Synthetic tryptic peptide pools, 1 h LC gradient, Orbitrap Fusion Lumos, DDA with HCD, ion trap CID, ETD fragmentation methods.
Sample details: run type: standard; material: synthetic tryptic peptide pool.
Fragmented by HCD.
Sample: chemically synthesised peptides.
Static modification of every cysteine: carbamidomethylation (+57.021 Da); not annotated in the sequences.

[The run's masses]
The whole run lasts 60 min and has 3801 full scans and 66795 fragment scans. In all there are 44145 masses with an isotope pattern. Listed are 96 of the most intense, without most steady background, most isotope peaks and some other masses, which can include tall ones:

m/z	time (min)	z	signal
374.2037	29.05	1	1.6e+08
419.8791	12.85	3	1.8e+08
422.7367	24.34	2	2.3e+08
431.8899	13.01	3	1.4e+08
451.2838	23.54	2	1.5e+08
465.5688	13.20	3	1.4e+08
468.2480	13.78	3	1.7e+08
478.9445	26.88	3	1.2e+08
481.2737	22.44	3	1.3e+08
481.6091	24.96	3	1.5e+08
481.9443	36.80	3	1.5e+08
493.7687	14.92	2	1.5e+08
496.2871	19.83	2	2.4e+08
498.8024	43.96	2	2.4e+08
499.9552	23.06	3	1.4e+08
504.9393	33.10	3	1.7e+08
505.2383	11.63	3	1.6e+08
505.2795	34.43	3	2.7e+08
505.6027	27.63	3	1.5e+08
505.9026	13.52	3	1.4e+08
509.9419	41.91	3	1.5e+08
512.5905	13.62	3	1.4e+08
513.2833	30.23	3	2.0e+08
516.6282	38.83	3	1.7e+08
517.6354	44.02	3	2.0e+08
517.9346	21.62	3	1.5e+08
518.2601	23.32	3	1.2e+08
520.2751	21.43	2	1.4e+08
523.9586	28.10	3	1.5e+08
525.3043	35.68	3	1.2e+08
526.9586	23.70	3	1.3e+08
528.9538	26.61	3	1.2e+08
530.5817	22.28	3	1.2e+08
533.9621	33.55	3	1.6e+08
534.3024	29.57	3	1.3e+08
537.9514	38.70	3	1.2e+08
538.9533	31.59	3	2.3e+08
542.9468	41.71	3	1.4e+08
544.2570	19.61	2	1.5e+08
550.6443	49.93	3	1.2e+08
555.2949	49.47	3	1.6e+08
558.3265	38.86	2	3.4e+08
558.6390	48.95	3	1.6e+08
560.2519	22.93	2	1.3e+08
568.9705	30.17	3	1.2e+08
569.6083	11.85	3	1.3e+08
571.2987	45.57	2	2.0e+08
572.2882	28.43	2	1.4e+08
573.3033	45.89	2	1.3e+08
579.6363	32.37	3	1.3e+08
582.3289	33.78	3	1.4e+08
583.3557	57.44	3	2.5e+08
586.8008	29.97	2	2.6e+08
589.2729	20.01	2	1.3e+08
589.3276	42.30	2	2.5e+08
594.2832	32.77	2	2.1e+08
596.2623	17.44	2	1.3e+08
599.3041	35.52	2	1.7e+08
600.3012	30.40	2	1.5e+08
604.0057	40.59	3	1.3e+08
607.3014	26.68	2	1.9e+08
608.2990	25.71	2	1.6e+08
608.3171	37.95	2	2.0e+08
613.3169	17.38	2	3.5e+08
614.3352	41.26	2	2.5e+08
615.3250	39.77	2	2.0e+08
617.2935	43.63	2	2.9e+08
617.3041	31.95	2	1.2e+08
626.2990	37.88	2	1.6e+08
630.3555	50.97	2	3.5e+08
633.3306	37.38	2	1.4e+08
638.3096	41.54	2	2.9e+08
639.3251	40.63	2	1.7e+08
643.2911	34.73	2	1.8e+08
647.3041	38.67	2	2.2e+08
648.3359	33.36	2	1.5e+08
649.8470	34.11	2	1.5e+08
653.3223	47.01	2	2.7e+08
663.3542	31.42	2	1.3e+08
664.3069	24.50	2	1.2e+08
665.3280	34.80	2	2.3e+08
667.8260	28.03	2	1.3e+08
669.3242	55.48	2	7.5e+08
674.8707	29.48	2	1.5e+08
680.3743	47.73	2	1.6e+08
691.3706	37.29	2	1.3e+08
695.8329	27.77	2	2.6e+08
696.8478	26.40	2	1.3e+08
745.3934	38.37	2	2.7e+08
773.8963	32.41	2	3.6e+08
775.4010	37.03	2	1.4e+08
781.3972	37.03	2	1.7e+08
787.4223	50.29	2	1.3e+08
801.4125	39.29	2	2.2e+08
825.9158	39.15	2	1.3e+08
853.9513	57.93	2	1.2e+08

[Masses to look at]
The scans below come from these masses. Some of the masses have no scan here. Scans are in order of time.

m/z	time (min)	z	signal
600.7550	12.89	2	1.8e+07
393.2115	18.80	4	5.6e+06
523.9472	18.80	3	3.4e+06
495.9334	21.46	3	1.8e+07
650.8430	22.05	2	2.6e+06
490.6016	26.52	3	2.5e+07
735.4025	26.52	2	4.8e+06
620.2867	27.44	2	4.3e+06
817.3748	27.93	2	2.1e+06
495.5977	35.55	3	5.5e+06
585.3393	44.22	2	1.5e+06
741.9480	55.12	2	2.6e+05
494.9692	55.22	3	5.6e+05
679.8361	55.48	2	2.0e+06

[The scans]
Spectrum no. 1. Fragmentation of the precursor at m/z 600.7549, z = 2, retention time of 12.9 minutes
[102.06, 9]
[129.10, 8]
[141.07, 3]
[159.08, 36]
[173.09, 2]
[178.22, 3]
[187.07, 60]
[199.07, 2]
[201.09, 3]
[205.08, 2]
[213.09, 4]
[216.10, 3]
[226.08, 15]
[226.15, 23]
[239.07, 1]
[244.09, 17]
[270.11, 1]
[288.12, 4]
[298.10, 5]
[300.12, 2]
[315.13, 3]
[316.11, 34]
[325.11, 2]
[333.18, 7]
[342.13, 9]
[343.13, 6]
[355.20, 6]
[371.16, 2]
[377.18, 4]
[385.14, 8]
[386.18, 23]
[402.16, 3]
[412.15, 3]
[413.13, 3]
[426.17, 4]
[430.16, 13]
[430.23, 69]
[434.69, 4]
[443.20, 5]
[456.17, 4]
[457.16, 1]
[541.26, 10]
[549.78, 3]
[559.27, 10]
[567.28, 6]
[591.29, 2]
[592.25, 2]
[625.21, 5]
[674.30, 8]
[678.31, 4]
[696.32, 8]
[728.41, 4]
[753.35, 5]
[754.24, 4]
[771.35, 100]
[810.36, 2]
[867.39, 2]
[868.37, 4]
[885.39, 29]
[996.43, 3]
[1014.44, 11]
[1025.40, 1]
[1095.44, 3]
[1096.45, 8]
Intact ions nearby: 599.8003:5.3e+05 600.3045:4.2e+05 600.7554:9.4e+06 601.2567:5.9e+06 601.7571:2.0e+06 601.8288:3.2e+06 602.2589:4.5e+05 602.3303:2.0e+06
Putative peptide: DAENPDEPKEG (prob. 0.99)
Labelled peaks:
| m/z | ion |
|---|---|
| 205.08 | y2+ |
| 333.18 | y3+ |
| 430.23 | y4+ |
| 559.27 | y5+ |
| 674.30 | y6+ |
| 771.35 | y7+ |
| 386.18 | y7++ |
| 885.39 | y8+ |
| 443.20 | y8++ |
| 1014.44 | y9+ |
| 187.07 | b2+ |
| 316.11 | b3+ |
| 430.16 | b4+ |
| 996.43 | b9+ |
| 541.26 | y5-H2O+ |
| 377.18 | y7-H2O++ |
| 867.39 | y8-H2O+ |
| 868.37 | y8-NH3+ |
| 434.69 | y8-NH3++ |
| 298.10 | b3-H2O+ |
| 412.15 | b4-H2O+ |
| 413.13 | b4-NH3+ |
| 625.21 | b6-NH3+ |
| 159.08 | a2+ |
| 288.12 | a3+ |
| 402.16 | a4+ |
| 173.09 | int(AE-CO) |
| 201.09 | int(AE) |
| 213.09 | int(PD) |
| 216.10 | int(EN-CO) |
| 226.08 | int(EN-H2O) |
| 226.15 | int(PK) |
| 244.09 | int(EN) |
| 315.13 | int(AEN) |
| 342.13 | int(PDE) |
| 355.20 | int(EPK) |
| 456.17 | int(ENPD) |
| 567.28 | int(PDEPK) |
| 696.32 | int(PDEPKE) |
| 102.06 | Imm-E |

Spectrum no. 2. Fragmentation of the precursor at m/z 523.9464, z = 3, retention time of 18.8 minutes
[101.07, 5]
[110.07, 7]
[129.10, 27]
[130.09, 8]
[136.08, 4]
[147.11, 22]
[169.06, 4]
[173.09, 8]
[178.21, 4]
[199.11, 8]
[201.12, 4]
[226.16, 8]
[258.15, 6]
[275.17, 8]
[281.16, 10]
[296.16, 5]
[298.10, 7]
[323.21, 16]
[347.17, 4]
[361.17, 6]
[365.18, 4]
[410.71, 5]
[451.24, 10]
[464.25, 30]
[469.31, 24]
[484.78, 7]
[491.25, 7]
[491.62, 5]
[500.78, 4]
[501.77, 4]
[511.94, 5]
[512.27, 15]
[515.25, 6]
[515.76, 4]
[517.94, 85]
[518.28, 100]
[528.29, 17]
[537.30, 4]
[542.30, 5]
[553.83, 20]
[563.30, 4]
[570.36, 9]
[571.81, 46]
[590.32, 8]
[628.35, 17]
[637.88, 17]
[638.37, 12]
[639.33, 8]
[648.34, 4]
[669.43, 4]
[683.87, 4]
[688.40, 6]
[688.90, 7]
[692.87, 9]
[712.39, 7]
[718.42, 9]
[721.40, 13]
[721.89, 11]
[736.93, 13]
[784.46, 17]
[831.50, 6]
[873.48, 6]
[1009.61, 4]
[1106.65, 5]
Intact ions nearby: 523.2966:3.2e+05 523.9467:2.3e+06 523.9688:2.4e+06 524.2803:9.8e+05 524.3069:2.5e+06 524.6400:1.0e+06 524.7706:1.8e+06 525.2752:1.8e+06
Putative peptide: QGELSSHIKVSEQK (prob. 0.99)
Labelled peaks:
| m/z | ion |
|---|---|
| 147.11 | y1+ |
| 275.17 | y2+ |
| 491.25 | y4+ |
| 590.32 | y5+ |
| 718.42 | y6+ |
| 831.50 | y7+ |
| 484.78 | y8++ |
| 528.29 | y9++ |
| 571.81 | y10++ |
| 628.35 | y11++ |
| 692.87 | y12++ |
| 721.40 | y13++ |
| 515.25 | b5+ |
| 648.34 | b12++ |
| 129.10 | y1-H2O+ |
| 130.09 | y1-NH3+ |
| 258.15 | y2-NH3+ |
| 563.30 | y10-NH3++ |
| 683.87 | y12-H2O++ |
| 169.06 | b2-NH3+ |
| 298.10 | b3-NH3+ |
| 361.17 | b7-H2O++ |
| 639.33 | b12-H2O++ |
| 101.07 | a1+ |
| 517.94 | p-H2O+++ |
| 518.28 | p-NH3+++ |
| 201.12 | int(LS) |
| 110.07 | Imm-H |
| 721.89 | y13++ isotope |

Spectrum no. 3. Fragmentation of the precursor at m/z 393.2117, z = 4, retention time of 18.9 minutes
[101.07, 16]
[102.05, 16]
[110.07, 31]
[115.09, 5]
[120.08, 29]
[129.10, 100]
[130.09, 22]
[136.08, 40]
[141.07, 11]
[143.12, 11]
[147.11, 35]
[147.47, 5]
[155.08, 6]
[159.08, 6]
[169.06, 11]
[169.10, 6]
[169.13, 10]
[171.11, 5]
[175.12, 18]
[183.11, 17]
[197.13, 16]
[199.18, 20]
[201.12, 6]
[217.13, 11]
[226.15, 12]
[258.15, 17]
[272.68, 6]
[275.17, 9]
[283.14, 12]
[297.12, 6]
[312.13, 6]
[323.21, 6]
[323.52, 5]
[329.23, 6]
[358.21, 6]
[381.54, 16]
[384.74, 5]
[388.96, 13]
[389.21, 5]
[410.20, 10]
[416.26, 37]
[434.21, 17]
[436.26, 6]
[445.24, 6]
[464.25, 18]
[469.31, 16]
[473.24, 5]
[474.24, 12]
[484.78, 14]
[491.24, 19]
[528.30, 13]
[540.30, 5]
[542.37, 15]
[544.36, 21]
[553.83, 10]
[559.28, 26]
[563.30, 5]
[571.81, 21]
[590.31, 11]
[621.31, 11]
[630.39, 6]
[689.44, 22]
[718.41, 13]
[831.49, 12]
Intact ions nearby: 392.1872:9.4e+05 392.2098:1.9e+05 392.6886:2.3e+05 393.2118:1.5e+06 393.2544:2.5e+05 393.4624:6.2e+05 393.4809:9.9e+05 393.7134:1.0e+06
The same neutral mass as scan 2, in a different charge state and at about the same time. The peaks in common include that scan's y2+, y4+, y5+, y6+, y7+, y8++, y9++ and y10++.
Putative peptide: QGELSSHIKVSEQK (prob. 0.99)
Labelled peaks:
| m/z | ion |
|---|---|
| 147.11 | y1+ |
| 275.17 | y2+ |
| 491.24 | y4+ |
| 590.31 | y5+ |
| 718.41 | y6+ |
| 831.49 | y7+ |
| 484.78 | y8++ |
| 323.52 | y8+++ |
| 528.30 | y9++ |
| 571.81 | y10++ |
| 381.54 | y10+++ |
| 540.30 | b10++ |
| 129.10 | y1-H2O+ |
| 130.09 | y1-NH3+ |
| 258.15 | y2-NH3+ |
| 473.24 | y4-H2O+ |
| 563.30 | y10-NH3++ |
| 169.06 | b2-NH3+ |
| 297.12 | b3-H2O+ |
| 410.20 | b4-H2O+ |
| 101.07 | a1+ |
| 388.96 | p-NH3++++ |
| 312.13 | int(SSH) |
| 102.05 | Imm-E |
| 110.07 | Imm-H |
| 389.21 | p-NH3++++ isotope |

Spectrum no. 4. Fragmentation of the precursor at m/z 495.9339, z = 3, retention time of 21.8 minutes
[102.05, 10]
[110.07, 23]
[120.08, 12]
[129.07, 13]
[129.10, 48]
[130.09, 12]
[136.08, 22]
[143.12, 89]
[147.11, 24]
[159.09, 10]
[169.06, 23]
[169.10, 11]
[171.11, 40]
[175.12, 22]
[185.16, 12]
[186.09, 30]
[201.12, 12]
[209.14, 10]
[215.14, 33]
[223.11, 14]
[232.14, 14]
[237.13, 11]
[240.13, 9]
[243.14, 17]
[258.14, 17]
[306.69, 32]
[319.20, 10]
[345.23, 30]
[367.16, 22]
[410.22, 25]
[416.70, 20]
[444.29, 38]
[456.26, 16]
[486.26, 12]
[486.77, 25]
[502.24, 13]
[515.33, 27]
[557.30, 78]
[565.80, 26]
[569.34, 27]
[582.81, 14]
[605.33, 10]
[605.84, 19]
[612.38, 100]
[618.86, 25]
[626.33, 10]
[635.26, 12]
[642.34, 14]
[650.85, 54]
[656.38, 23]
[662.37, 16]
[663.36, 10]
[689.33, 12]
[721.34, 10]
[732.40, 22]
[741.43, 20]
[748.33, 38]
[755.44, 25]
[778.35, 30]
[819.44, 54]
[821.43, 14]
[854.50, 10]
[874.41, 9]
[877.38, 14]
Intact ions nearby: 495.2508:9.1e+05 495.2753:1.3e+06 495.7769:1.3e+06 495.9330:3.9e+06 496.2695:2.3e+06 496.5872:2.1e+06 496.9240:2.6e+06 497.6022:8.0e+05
Putative peptide: GQGIM(+15.99)NKEPAVIGR (prob. 0.99)
Labelled peaks:
| m/z | ion |
|---|---|
| 175.12 | y1+ |
| 232.14 | y2+ |
| 345.23 | y3+ |
| 444.29 | y4+ |
| 515.33 | y5+ |
| 612.38 | y6+ |
| 306.69 | y6++ |
| 741.43 | y7+ |
| 565.80 | y10++ |
| 650.85 | y12++ |
| 186.09 | b2+ |
| 874.41 | b8+ |
| 618.86 | y12-CH4SO++ |
| 642.34 | y12-NH3++ |
| 169.06 | b2-NH3+ |
| 102.05 | Imm-E |

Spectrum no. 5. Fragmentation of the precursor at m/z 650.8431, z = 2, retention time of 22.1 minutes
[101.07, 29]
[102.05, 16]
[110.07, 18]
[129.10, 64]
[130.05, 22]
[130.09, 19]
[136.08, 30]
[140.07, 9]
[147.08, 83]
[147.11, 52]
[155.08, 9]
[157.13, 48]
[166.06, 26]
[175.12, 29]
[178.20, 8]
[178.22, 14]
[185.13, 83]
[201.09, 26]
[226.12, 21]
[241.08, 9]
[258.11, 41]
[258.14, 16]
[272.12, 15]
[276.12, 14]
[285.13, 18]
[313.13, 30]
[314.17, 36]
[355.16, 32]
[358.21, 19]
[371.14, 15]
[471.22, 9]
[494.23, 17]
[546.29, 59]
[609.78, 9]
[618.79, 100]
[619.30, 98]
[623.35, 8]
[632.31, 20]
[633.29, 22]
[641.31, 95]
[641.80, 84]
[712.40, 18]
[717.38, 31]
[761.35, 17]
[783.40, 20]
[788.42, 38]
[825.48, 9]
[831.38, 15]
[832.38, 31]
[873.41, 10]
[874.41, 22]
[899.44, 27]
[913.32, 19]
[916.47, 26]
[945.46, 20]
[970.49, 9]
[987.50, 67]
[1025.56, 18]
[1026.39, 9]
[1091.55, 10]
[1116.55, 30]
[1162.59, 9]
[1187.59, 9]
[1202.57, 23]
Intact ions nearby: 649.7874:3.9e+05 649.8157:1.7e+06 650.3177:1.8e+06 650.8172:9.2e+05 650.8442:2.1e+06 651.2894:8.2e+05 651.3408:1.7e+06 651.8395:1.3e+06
Putative peptide: IAEAQAKLAEEQ (prob. 0.99)
Labelled peaks:
| m/z | ion |
|---|---|
| 147.08 | y1+ |
| 276.12 | y2+ |
| 717.38 | y6+ |
| 788.42 | y7+ |
| 916.47 | y8+ |
| 1116.55 | y10+ |
| 1187.59 | y11+ |
| 185.13 | b2+ |
| 314.17 | b3+ |
| 712.40 | b7+ |
| 825.48 | b8+ |
| 1025.56 | b10+ |
| 130.05 | y1-NH3+ |
| 258.11 | y2-H2O+ |
| 899.44 | y8-NH3+ |
| 970.49 | y9-NH3+ |
| 157.13 | a2+ |
| 272.12 | int(AEA) |
| 101.07 | Imm-Q |
| 102.05 | Imm-E |

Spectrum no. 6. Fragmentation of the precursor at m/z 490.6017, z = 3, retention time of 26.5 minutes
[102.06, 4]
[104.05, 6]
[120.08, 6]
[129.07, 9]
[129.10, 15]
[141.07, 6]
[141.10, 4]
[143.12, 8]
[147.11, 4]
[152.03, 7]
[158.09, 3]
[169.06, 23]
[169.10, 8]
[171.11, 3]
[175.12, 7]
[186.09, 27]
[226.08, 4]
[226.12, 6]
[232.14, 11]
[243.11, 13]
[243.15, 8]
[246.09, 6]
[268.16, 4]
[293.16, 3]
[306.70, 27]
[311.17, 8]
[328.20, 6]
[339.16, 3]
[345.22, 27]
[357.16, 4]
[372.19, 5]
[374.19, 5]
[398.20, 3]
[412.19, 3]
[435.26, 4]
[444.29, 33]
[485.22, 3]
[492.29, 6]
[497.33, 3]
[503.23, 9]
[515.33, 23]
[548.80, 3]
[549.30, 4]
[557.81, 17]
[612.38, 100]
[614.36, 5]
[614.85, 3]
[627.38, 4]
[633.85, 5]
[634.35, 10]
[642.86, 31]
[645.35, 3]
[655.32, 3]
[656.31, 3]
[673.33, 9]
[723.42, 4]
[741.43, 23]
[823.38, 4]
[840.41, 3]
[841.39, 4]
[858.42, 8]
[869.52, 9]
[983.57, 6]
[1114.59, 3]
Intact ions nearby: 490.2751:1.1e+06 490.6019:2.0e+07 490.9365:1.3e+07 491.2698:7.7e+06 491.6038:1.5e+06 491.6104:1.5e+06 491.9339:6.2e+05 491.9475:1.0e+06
Relative to scan 4, the neutral mass is about 16.00 Da lighter. The peaks in common include scan 4's y1+, y2+, y3+, y4+, y5+, y6+, y6++ and y7+. Shifted by that mass, divided by the ion's charge: that scan's b8+ to 858.42, y10++ to 557.81, y12++ to 642.86.
Putative peptide: GQGIMNKEPAVIGR (prob. 0.99)
Labelled peaks:
| m/z | ion |
|---|---|
| 175.12 | y1+ |
| 232.14 | y2+ |
| 345.22 | y3+ |
| 444.29 | y4+ |
| 515.33 | y5+ |
| 612.38 | y6+ |
| 306.70 | y6++ |
| 741.43 | y7+ |
| 869.52 | y8+ |
| 435.26 | y8++ |
| 983.57 | y9+ |
| 492.29 | y9++ |
| 557.81 | y10++ |
| 642.86 | y12++ |
| 186.09 | b2+ |
| 243.11 | b3+ |
| 858.42 | b8+ |
| 328.20 | y3-NH3+ |
| 723.42 | y7-H2O+ |
| 548.80 | y10-H2O++ |
| 549.30 | y10-NH3++ |
| 633.85 | y12-H2O++ |
| 634.35 | y12-NH3++ |
| 169.06 | b2-NH3+ |
| 226.08 | b3-NH3+ |
| 840.41 | b8-H2O+ |
| 841.39 | b8-NH3+ |
| 158.09 | a2+ |
| 141.10 | int(PA-CO) |
| 143.12 | int(GI-CO) |
| 169.10 | int(PA) |
| 171.11 | int(GI) |
| 243.15 | int(NK) |
| 246.09 | int(MN) |
| 268.16 | int(PAV) |
| 372.19 | int(NKE) |
| 374.19 | int(MNK) |
| 503.23 | int(MNKE) |
| 102.06 | Imm-E |
| 104.05 | Imm-M |

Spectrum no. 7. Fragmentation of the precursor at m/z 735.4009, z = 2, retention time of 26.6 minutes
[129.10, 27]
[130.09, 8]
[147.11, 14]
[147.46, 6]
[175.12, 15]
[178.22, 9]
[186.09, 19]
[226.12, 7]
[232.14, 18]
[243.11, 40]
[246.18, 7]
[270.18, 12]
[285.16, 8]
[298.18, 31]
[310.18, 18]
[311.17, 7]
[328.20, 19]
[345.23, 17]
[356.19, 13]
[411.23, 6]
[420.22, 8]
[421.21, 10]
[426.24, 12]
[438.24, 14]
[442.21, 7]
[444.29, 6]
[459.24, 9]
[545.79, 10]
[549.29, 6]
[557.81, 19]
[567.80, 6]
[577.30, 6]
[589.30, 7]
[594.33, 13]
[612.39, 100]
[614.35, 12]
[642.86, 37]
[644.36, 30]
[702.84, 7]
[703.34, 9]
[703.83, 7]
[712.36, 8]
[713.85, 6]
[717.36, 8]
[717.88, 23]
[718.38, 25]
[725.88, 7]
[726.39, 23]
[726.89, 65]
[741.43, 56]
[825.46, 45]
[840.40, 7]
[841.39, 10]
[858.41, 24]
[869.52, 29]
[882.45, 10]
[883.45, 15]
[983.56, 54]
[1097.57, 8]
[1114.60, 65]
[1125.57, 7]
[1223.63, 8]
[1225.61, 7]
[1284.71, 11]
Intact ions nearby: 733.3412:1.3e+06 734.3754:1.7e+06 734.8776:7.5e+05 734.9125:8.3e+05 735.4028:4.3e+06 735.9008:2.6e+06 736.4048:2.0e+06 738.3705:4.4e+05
Same neutral mass as scan 6, at another charge and at about the same time. Recurring here: scan 6's y3+, y4+, y6+, y7+, y8+, y9+, y10++ and y12++.
Putative peptide: GQGIMNKEPAVIGR (prob. 0.99)
Labelled peaks:
| m/z | ion |
|---|---|
| 175.12 | y1+ |
| 232.14 | y2+ |
| 345.23 | y3+ |
| 444.29 | y4+ |
| 612.39 | y6+ |
| 741.43 | y7+ |
| 869.52 | y8+ |
| 983.56 | y9+ |
| 1114.60 | y10+ |
| 557.81 | y10++ |
| 614.35 | y11++ |
| 1284.71 | y12+ |
| 642.86 | y12++ |
| 186.09 | b2+ |
| 243.11 | b3+ |
| 356.19 | b4+ |
| 858.41 | b8+ |
| 1125.57 | b11+ |
| 328.20 | y3-NH3+ |
| 1097.57 | y10-NH3+ |
| 549.29 | y10-NH3++ |
| 840.40 | b8-H2O+ |
| 841.39 | b8-NH3+ |
| 726.39 | p-H2O++ |
| 726.89 | p-NH3++ |
| 270.18 | int(VIG) |
| 426.24 | int(KEPA) |

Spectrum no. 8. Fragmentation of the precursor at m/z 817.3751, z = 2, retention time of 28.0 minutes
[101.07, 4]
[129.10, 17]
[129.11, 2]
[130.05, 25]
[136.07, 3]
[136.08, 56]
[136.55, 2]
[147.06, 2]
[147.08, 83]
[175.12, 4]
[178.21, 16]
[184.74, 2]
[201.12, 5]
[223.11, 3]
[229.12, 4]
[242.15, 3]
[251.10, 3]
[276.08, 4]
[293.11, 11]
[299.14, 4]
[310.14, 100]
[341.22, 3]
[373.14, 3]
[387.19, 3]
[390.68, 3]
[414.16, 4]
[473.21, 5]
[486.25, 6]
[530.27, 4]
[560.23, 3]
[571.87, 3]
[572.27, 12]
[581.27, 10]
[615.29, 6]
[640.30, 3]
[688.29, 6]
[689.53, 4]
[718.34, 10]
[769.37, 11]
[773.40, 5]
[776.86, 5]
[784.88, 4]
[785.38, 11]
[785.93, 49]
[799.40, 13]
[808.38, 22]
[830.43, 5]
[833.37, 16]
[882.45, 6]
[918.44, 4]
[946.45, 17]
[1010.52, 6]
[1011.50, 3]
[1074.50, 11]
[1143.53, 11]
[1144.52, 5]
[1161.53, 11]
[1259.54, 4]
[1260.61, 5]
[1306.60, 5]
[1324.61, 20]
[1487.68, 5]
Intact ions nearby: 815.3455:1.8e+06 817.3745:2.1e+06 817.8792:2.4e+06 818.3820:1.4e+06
Putative peptide: VEKEEAM(+15.99)IQSYYQ (prob. 0.99)
Labelled peaks:
| m/z | ion |
|---|---|
| 147.08 | y1+ |
| 310.14 | y2+ |
| 473.21 | y3+ |
| 560.23 | y4+ |
| 688.29 | y5+ |
| 229.12 | b2+ |
| 486.25 | b4+ |
| 615.29 | b5+ |
| 833.37 | b7+ |
| 946.45 | b8+ |
| 1074.50 | b9+ |
| 1161.53 | b10+ |
| 581.27 | b10++ |
| 1324.61 | b11+ |
| 1487.68 | b12+ |
| 130.05 | y1-NH3+ |
| 293.11 | y2-NH3+ |
| 1259.54 | y10-H2O+ |
| 769.37 | b7-CH4SO+ |
| 882.45 | b8-CH4SO+ |
| 1010.52 | b9-CH4SO+ |
| 1143.53 | b10-H2O+ |
| 1144.52 | b10-NH3+ |
| 572.27 | b10-H2O++ |
| 1260.61 | b11-CH4SO+ |
| 1306.60 | b11-H2O+ |
| 201.12 | a2+ |
| 785.38 | p-CH4SO++ |
| 808.38 | p-H2O++ |
| 223.11 | int(SY-CO) |
| 242.15 | int(IQ) |
| 251.10 | int(SY) |
| 387.19 | int(EKE) |
| 414.16 | int(SYY) |
| 101.07 | Imm-Q |
| 136.08 | Imm-Y |

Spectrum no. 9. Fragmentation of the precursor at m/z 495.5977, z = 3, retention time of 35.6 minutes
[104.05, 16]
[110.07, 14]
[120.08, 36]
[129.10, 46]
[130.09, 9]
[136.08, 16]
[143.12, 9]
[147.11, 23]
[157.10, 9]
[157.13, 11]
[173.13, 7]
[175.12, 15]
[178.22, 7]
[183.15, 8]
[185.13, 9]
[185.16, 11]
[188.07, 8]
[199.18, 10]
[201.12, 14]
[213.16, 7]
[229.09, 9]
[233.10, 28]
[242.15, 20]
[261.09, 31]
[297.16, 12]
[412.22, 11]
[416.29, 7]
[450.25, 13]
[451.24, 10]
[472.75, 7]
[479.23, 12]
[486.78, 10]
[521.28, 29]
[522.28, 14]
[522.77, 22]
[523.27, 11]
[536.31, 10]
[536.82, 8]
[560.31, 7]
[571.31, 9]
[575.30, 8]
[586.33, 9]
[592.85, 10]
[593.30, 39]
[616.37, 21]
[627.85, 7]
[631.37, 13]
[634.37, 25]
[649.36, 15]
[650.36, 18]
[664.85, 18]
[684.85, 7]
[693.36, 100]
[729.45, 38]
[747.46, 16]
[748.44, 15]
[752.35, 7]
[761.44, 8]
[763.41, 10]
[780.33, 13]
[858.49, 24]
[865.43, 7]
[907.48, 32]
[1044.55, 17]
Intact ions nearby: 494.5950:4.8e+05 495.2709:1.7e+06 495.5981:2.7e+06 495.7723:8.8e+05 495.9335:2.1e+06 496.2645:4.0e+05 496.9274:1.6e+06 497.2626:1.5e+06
Putative peptide: VGGNLHCIIAFQR (prob. 0.99)
Labelled peaks:
| m/z | ion |
|---|---|
| 175.12 | y1+ |
| 450.25 | y3+ |
| 521.28 | y4+ |
| 634.37 | y5+ |
| 747.46 | y6+ |
| 907.48 | y7+ |
| 1044.55 | y8+ |
| 522.77 | y8++ |
| 664.85 | y11++ |
| 693.36 | y12++ |
| 157.10 | b2+ |
| 684.85 | y12-NH3++ |
| 129.10 | a2+ |
| 229.09 | int(GGN) |
| 110.07 | Imm-H |
| 120.08 | Imm-F |
| 522.28 | y4+ isotope |
| 523.27 | y8++ isotope |

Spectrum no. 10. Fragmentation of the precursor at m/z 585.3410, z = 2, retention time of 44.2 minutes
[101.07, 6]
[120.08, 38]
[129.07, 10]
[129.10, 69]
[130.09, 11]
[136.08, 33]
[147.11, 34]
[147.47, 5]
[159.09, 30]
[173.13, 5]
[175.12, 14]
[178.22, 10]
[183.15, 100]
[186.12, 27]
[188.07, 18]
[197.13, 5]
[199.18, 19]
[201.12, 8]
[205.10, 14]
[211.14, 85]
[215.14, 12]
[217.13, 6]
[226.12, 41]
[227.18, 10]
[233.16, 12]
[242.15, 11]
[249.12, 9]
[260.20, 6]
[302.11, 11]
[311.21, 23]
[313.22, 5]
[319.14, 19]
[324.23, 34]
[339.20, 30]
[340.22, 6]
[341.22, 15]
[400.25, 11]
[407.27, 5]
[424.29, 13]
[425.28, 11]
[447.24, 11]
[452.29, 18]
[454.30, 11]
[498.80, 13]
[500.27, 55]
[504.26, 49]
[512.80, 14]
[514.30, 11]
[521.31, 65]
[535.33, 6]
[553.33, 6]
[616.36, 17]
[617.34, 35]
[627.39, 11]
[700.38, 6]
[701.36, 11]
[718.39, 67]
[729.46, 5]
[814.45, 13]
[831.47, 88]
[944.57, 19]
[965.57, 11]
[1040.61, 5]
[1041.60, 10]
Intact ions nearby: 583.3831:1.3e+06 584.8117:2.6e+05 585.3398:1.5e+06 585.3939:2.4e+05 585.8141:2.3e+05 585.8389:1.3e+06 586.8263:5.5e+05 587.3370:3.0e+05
Putative peptide: GAPIITLGKNW (prob. 0.99)
Labelled peaks:
| m/z | ion |
|---|---|
| 205.10 | y1+ |
| 319.14 | y2+ |
| 447.24 | y3+ |
| 504.26 | y4+ |
| 617.34 | y5+ |
| 718.39 | y6+ |
| 831.47 | y7+ |
| 944.57 | y8+ |
| 1041.60 | y9+ |
| 521.31 | y9++ |
| 129.07 | b2+ |
| 226.12 | b3+ |
| 339.20 | b4+ |
| 452.29 | b5+ |
| 553.33 | b6+ |
| 965.57 | b10+ |
| 302.11 | y2-NH3+ |
| 700.38 | y6-H2O+ |
| 701.36 | y6-NH3+ |
| 814.45 | y7-NH3+ |
| 512.80 | y9-NH3++ |
| 535.33 | b6-H2O+ |
| 101.07 | a2+ |
| 311.21 | a4+ |
| 424.29 | a5+ |
| 183.15 | int(PI-CO) |
| 186.12 | int(GK) |
| 197.13 | int(IT-H2O) |
| 199.18 | int(II-CO) |
| 211.14 | int(PI) |
| 215.14 | int(IT) |
| 227.18 | int(II) |
| 324.23 | int(PII) |
| 400.25 | int(TLGK) |
| 425.28 | int(PIIT) |
| 159.09 | Imm-W |

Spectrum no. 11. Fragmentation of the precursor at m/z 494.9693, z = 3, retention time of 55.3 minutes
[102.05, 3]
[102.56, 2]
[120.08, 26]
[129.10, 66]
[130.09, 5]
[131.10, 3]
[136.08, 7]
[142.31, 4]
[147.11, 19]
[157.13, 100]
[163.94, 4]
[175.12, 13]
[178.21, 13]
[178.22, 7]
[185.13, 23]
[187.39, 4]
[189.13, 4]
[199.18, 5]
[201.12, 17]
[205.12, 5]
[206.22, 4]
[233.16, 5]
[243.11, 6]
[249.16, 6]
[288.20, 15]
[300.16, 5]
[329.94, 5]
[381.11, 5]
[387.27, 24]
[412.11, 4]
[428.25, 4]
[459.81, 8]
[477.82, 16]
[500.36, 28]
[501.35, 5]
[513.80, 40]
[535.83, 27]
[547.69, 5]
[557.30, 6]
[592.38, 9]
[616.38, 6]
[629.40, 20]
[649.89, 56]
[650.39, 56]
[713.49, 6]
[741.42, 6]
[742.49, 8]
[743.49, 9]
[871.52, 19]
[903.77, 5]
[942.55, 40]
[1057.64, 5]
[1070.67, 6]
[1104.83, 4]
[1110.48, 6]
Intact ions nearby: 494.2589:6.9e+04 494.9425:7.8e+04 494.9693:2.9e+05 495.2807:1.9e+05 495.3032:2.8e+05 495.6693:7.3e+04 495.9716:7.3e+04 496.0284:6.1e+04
Putative peptide: AIDLKAELELVLR (prob. 0.99)
Labelled peaks:
| m/z | ion |
|---|---|
| 175.12 | y1+ |
| 288.20 | y2+ |
| 387.27 | y3+ |
| 500.36 | y4+ |
| 629.40 | y5+ |
| 742.49 | y6+ |
| 871.52 | y7+ |
| 942.55 | y8+ |
| 1070.67 | y9+ |
| 535.83 | y9++ |
| 592.38 | y10++ |
| 649.89 | y11++ |
| 185.13 | b2+ |
| 300.16 | b3+ |
| 741.42 | b7+ |
| 157.13 | a2+ |
| 428.25 | int(DLKA) |
| 102.05 | Imm-E |
| 501.35 | y4+ isotope |
| 650.39 | y11++ isotope |

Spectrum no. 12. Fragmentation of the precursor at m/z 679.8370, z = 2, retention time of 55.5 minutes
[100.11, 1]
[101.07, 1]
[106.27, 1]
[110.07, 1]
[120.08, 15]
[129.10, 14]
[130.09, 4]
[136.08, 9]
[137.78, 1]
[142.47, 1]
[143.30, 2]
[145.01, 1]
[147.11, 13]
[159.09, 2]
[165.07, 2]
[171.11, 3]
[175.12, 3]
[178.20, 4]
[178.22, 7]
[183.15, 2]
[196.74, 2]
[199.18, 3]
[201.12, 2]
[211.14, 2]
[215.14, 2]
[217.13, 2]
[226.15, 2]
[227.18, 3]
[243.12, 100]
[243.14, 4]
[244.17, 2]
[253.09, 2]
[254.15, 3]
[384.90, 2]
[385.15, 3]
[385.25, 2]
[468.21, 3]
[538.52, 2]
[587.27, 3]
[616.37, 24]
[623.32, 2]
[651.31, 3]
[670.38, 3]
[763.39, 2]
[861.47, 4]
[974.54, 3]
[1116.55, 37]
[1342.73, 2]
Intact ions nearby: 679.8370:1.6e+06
Putative peptide: none found

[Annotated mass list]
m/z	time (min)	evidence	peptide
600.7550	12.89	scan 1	DAENPDEPKEG
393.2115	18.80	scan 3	QGELSSHIKVSEQK
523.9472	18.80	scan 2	QGELSSHIKVSEQK
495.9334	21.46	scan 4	GQGIM(+15.99)NKEPAVIGR
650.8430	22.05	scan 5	IAEAQAKLAEEQ
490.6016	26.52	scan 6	GQGIMNKEPAVIGR
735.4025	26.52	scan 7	GQGIMNKEPAVIGR
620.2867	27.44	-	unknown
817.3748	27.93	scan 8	VEKEEAM(+15.99)IQSYYQ
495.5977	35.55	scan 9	VGGNLHCIIAFQR
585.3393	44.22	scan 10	GAPIITLGKNW
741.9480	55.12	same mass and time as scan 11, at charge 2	AIDLKAELELVLR
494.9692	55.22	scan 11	AIDLKAELELVLR
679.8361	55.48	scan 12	unknown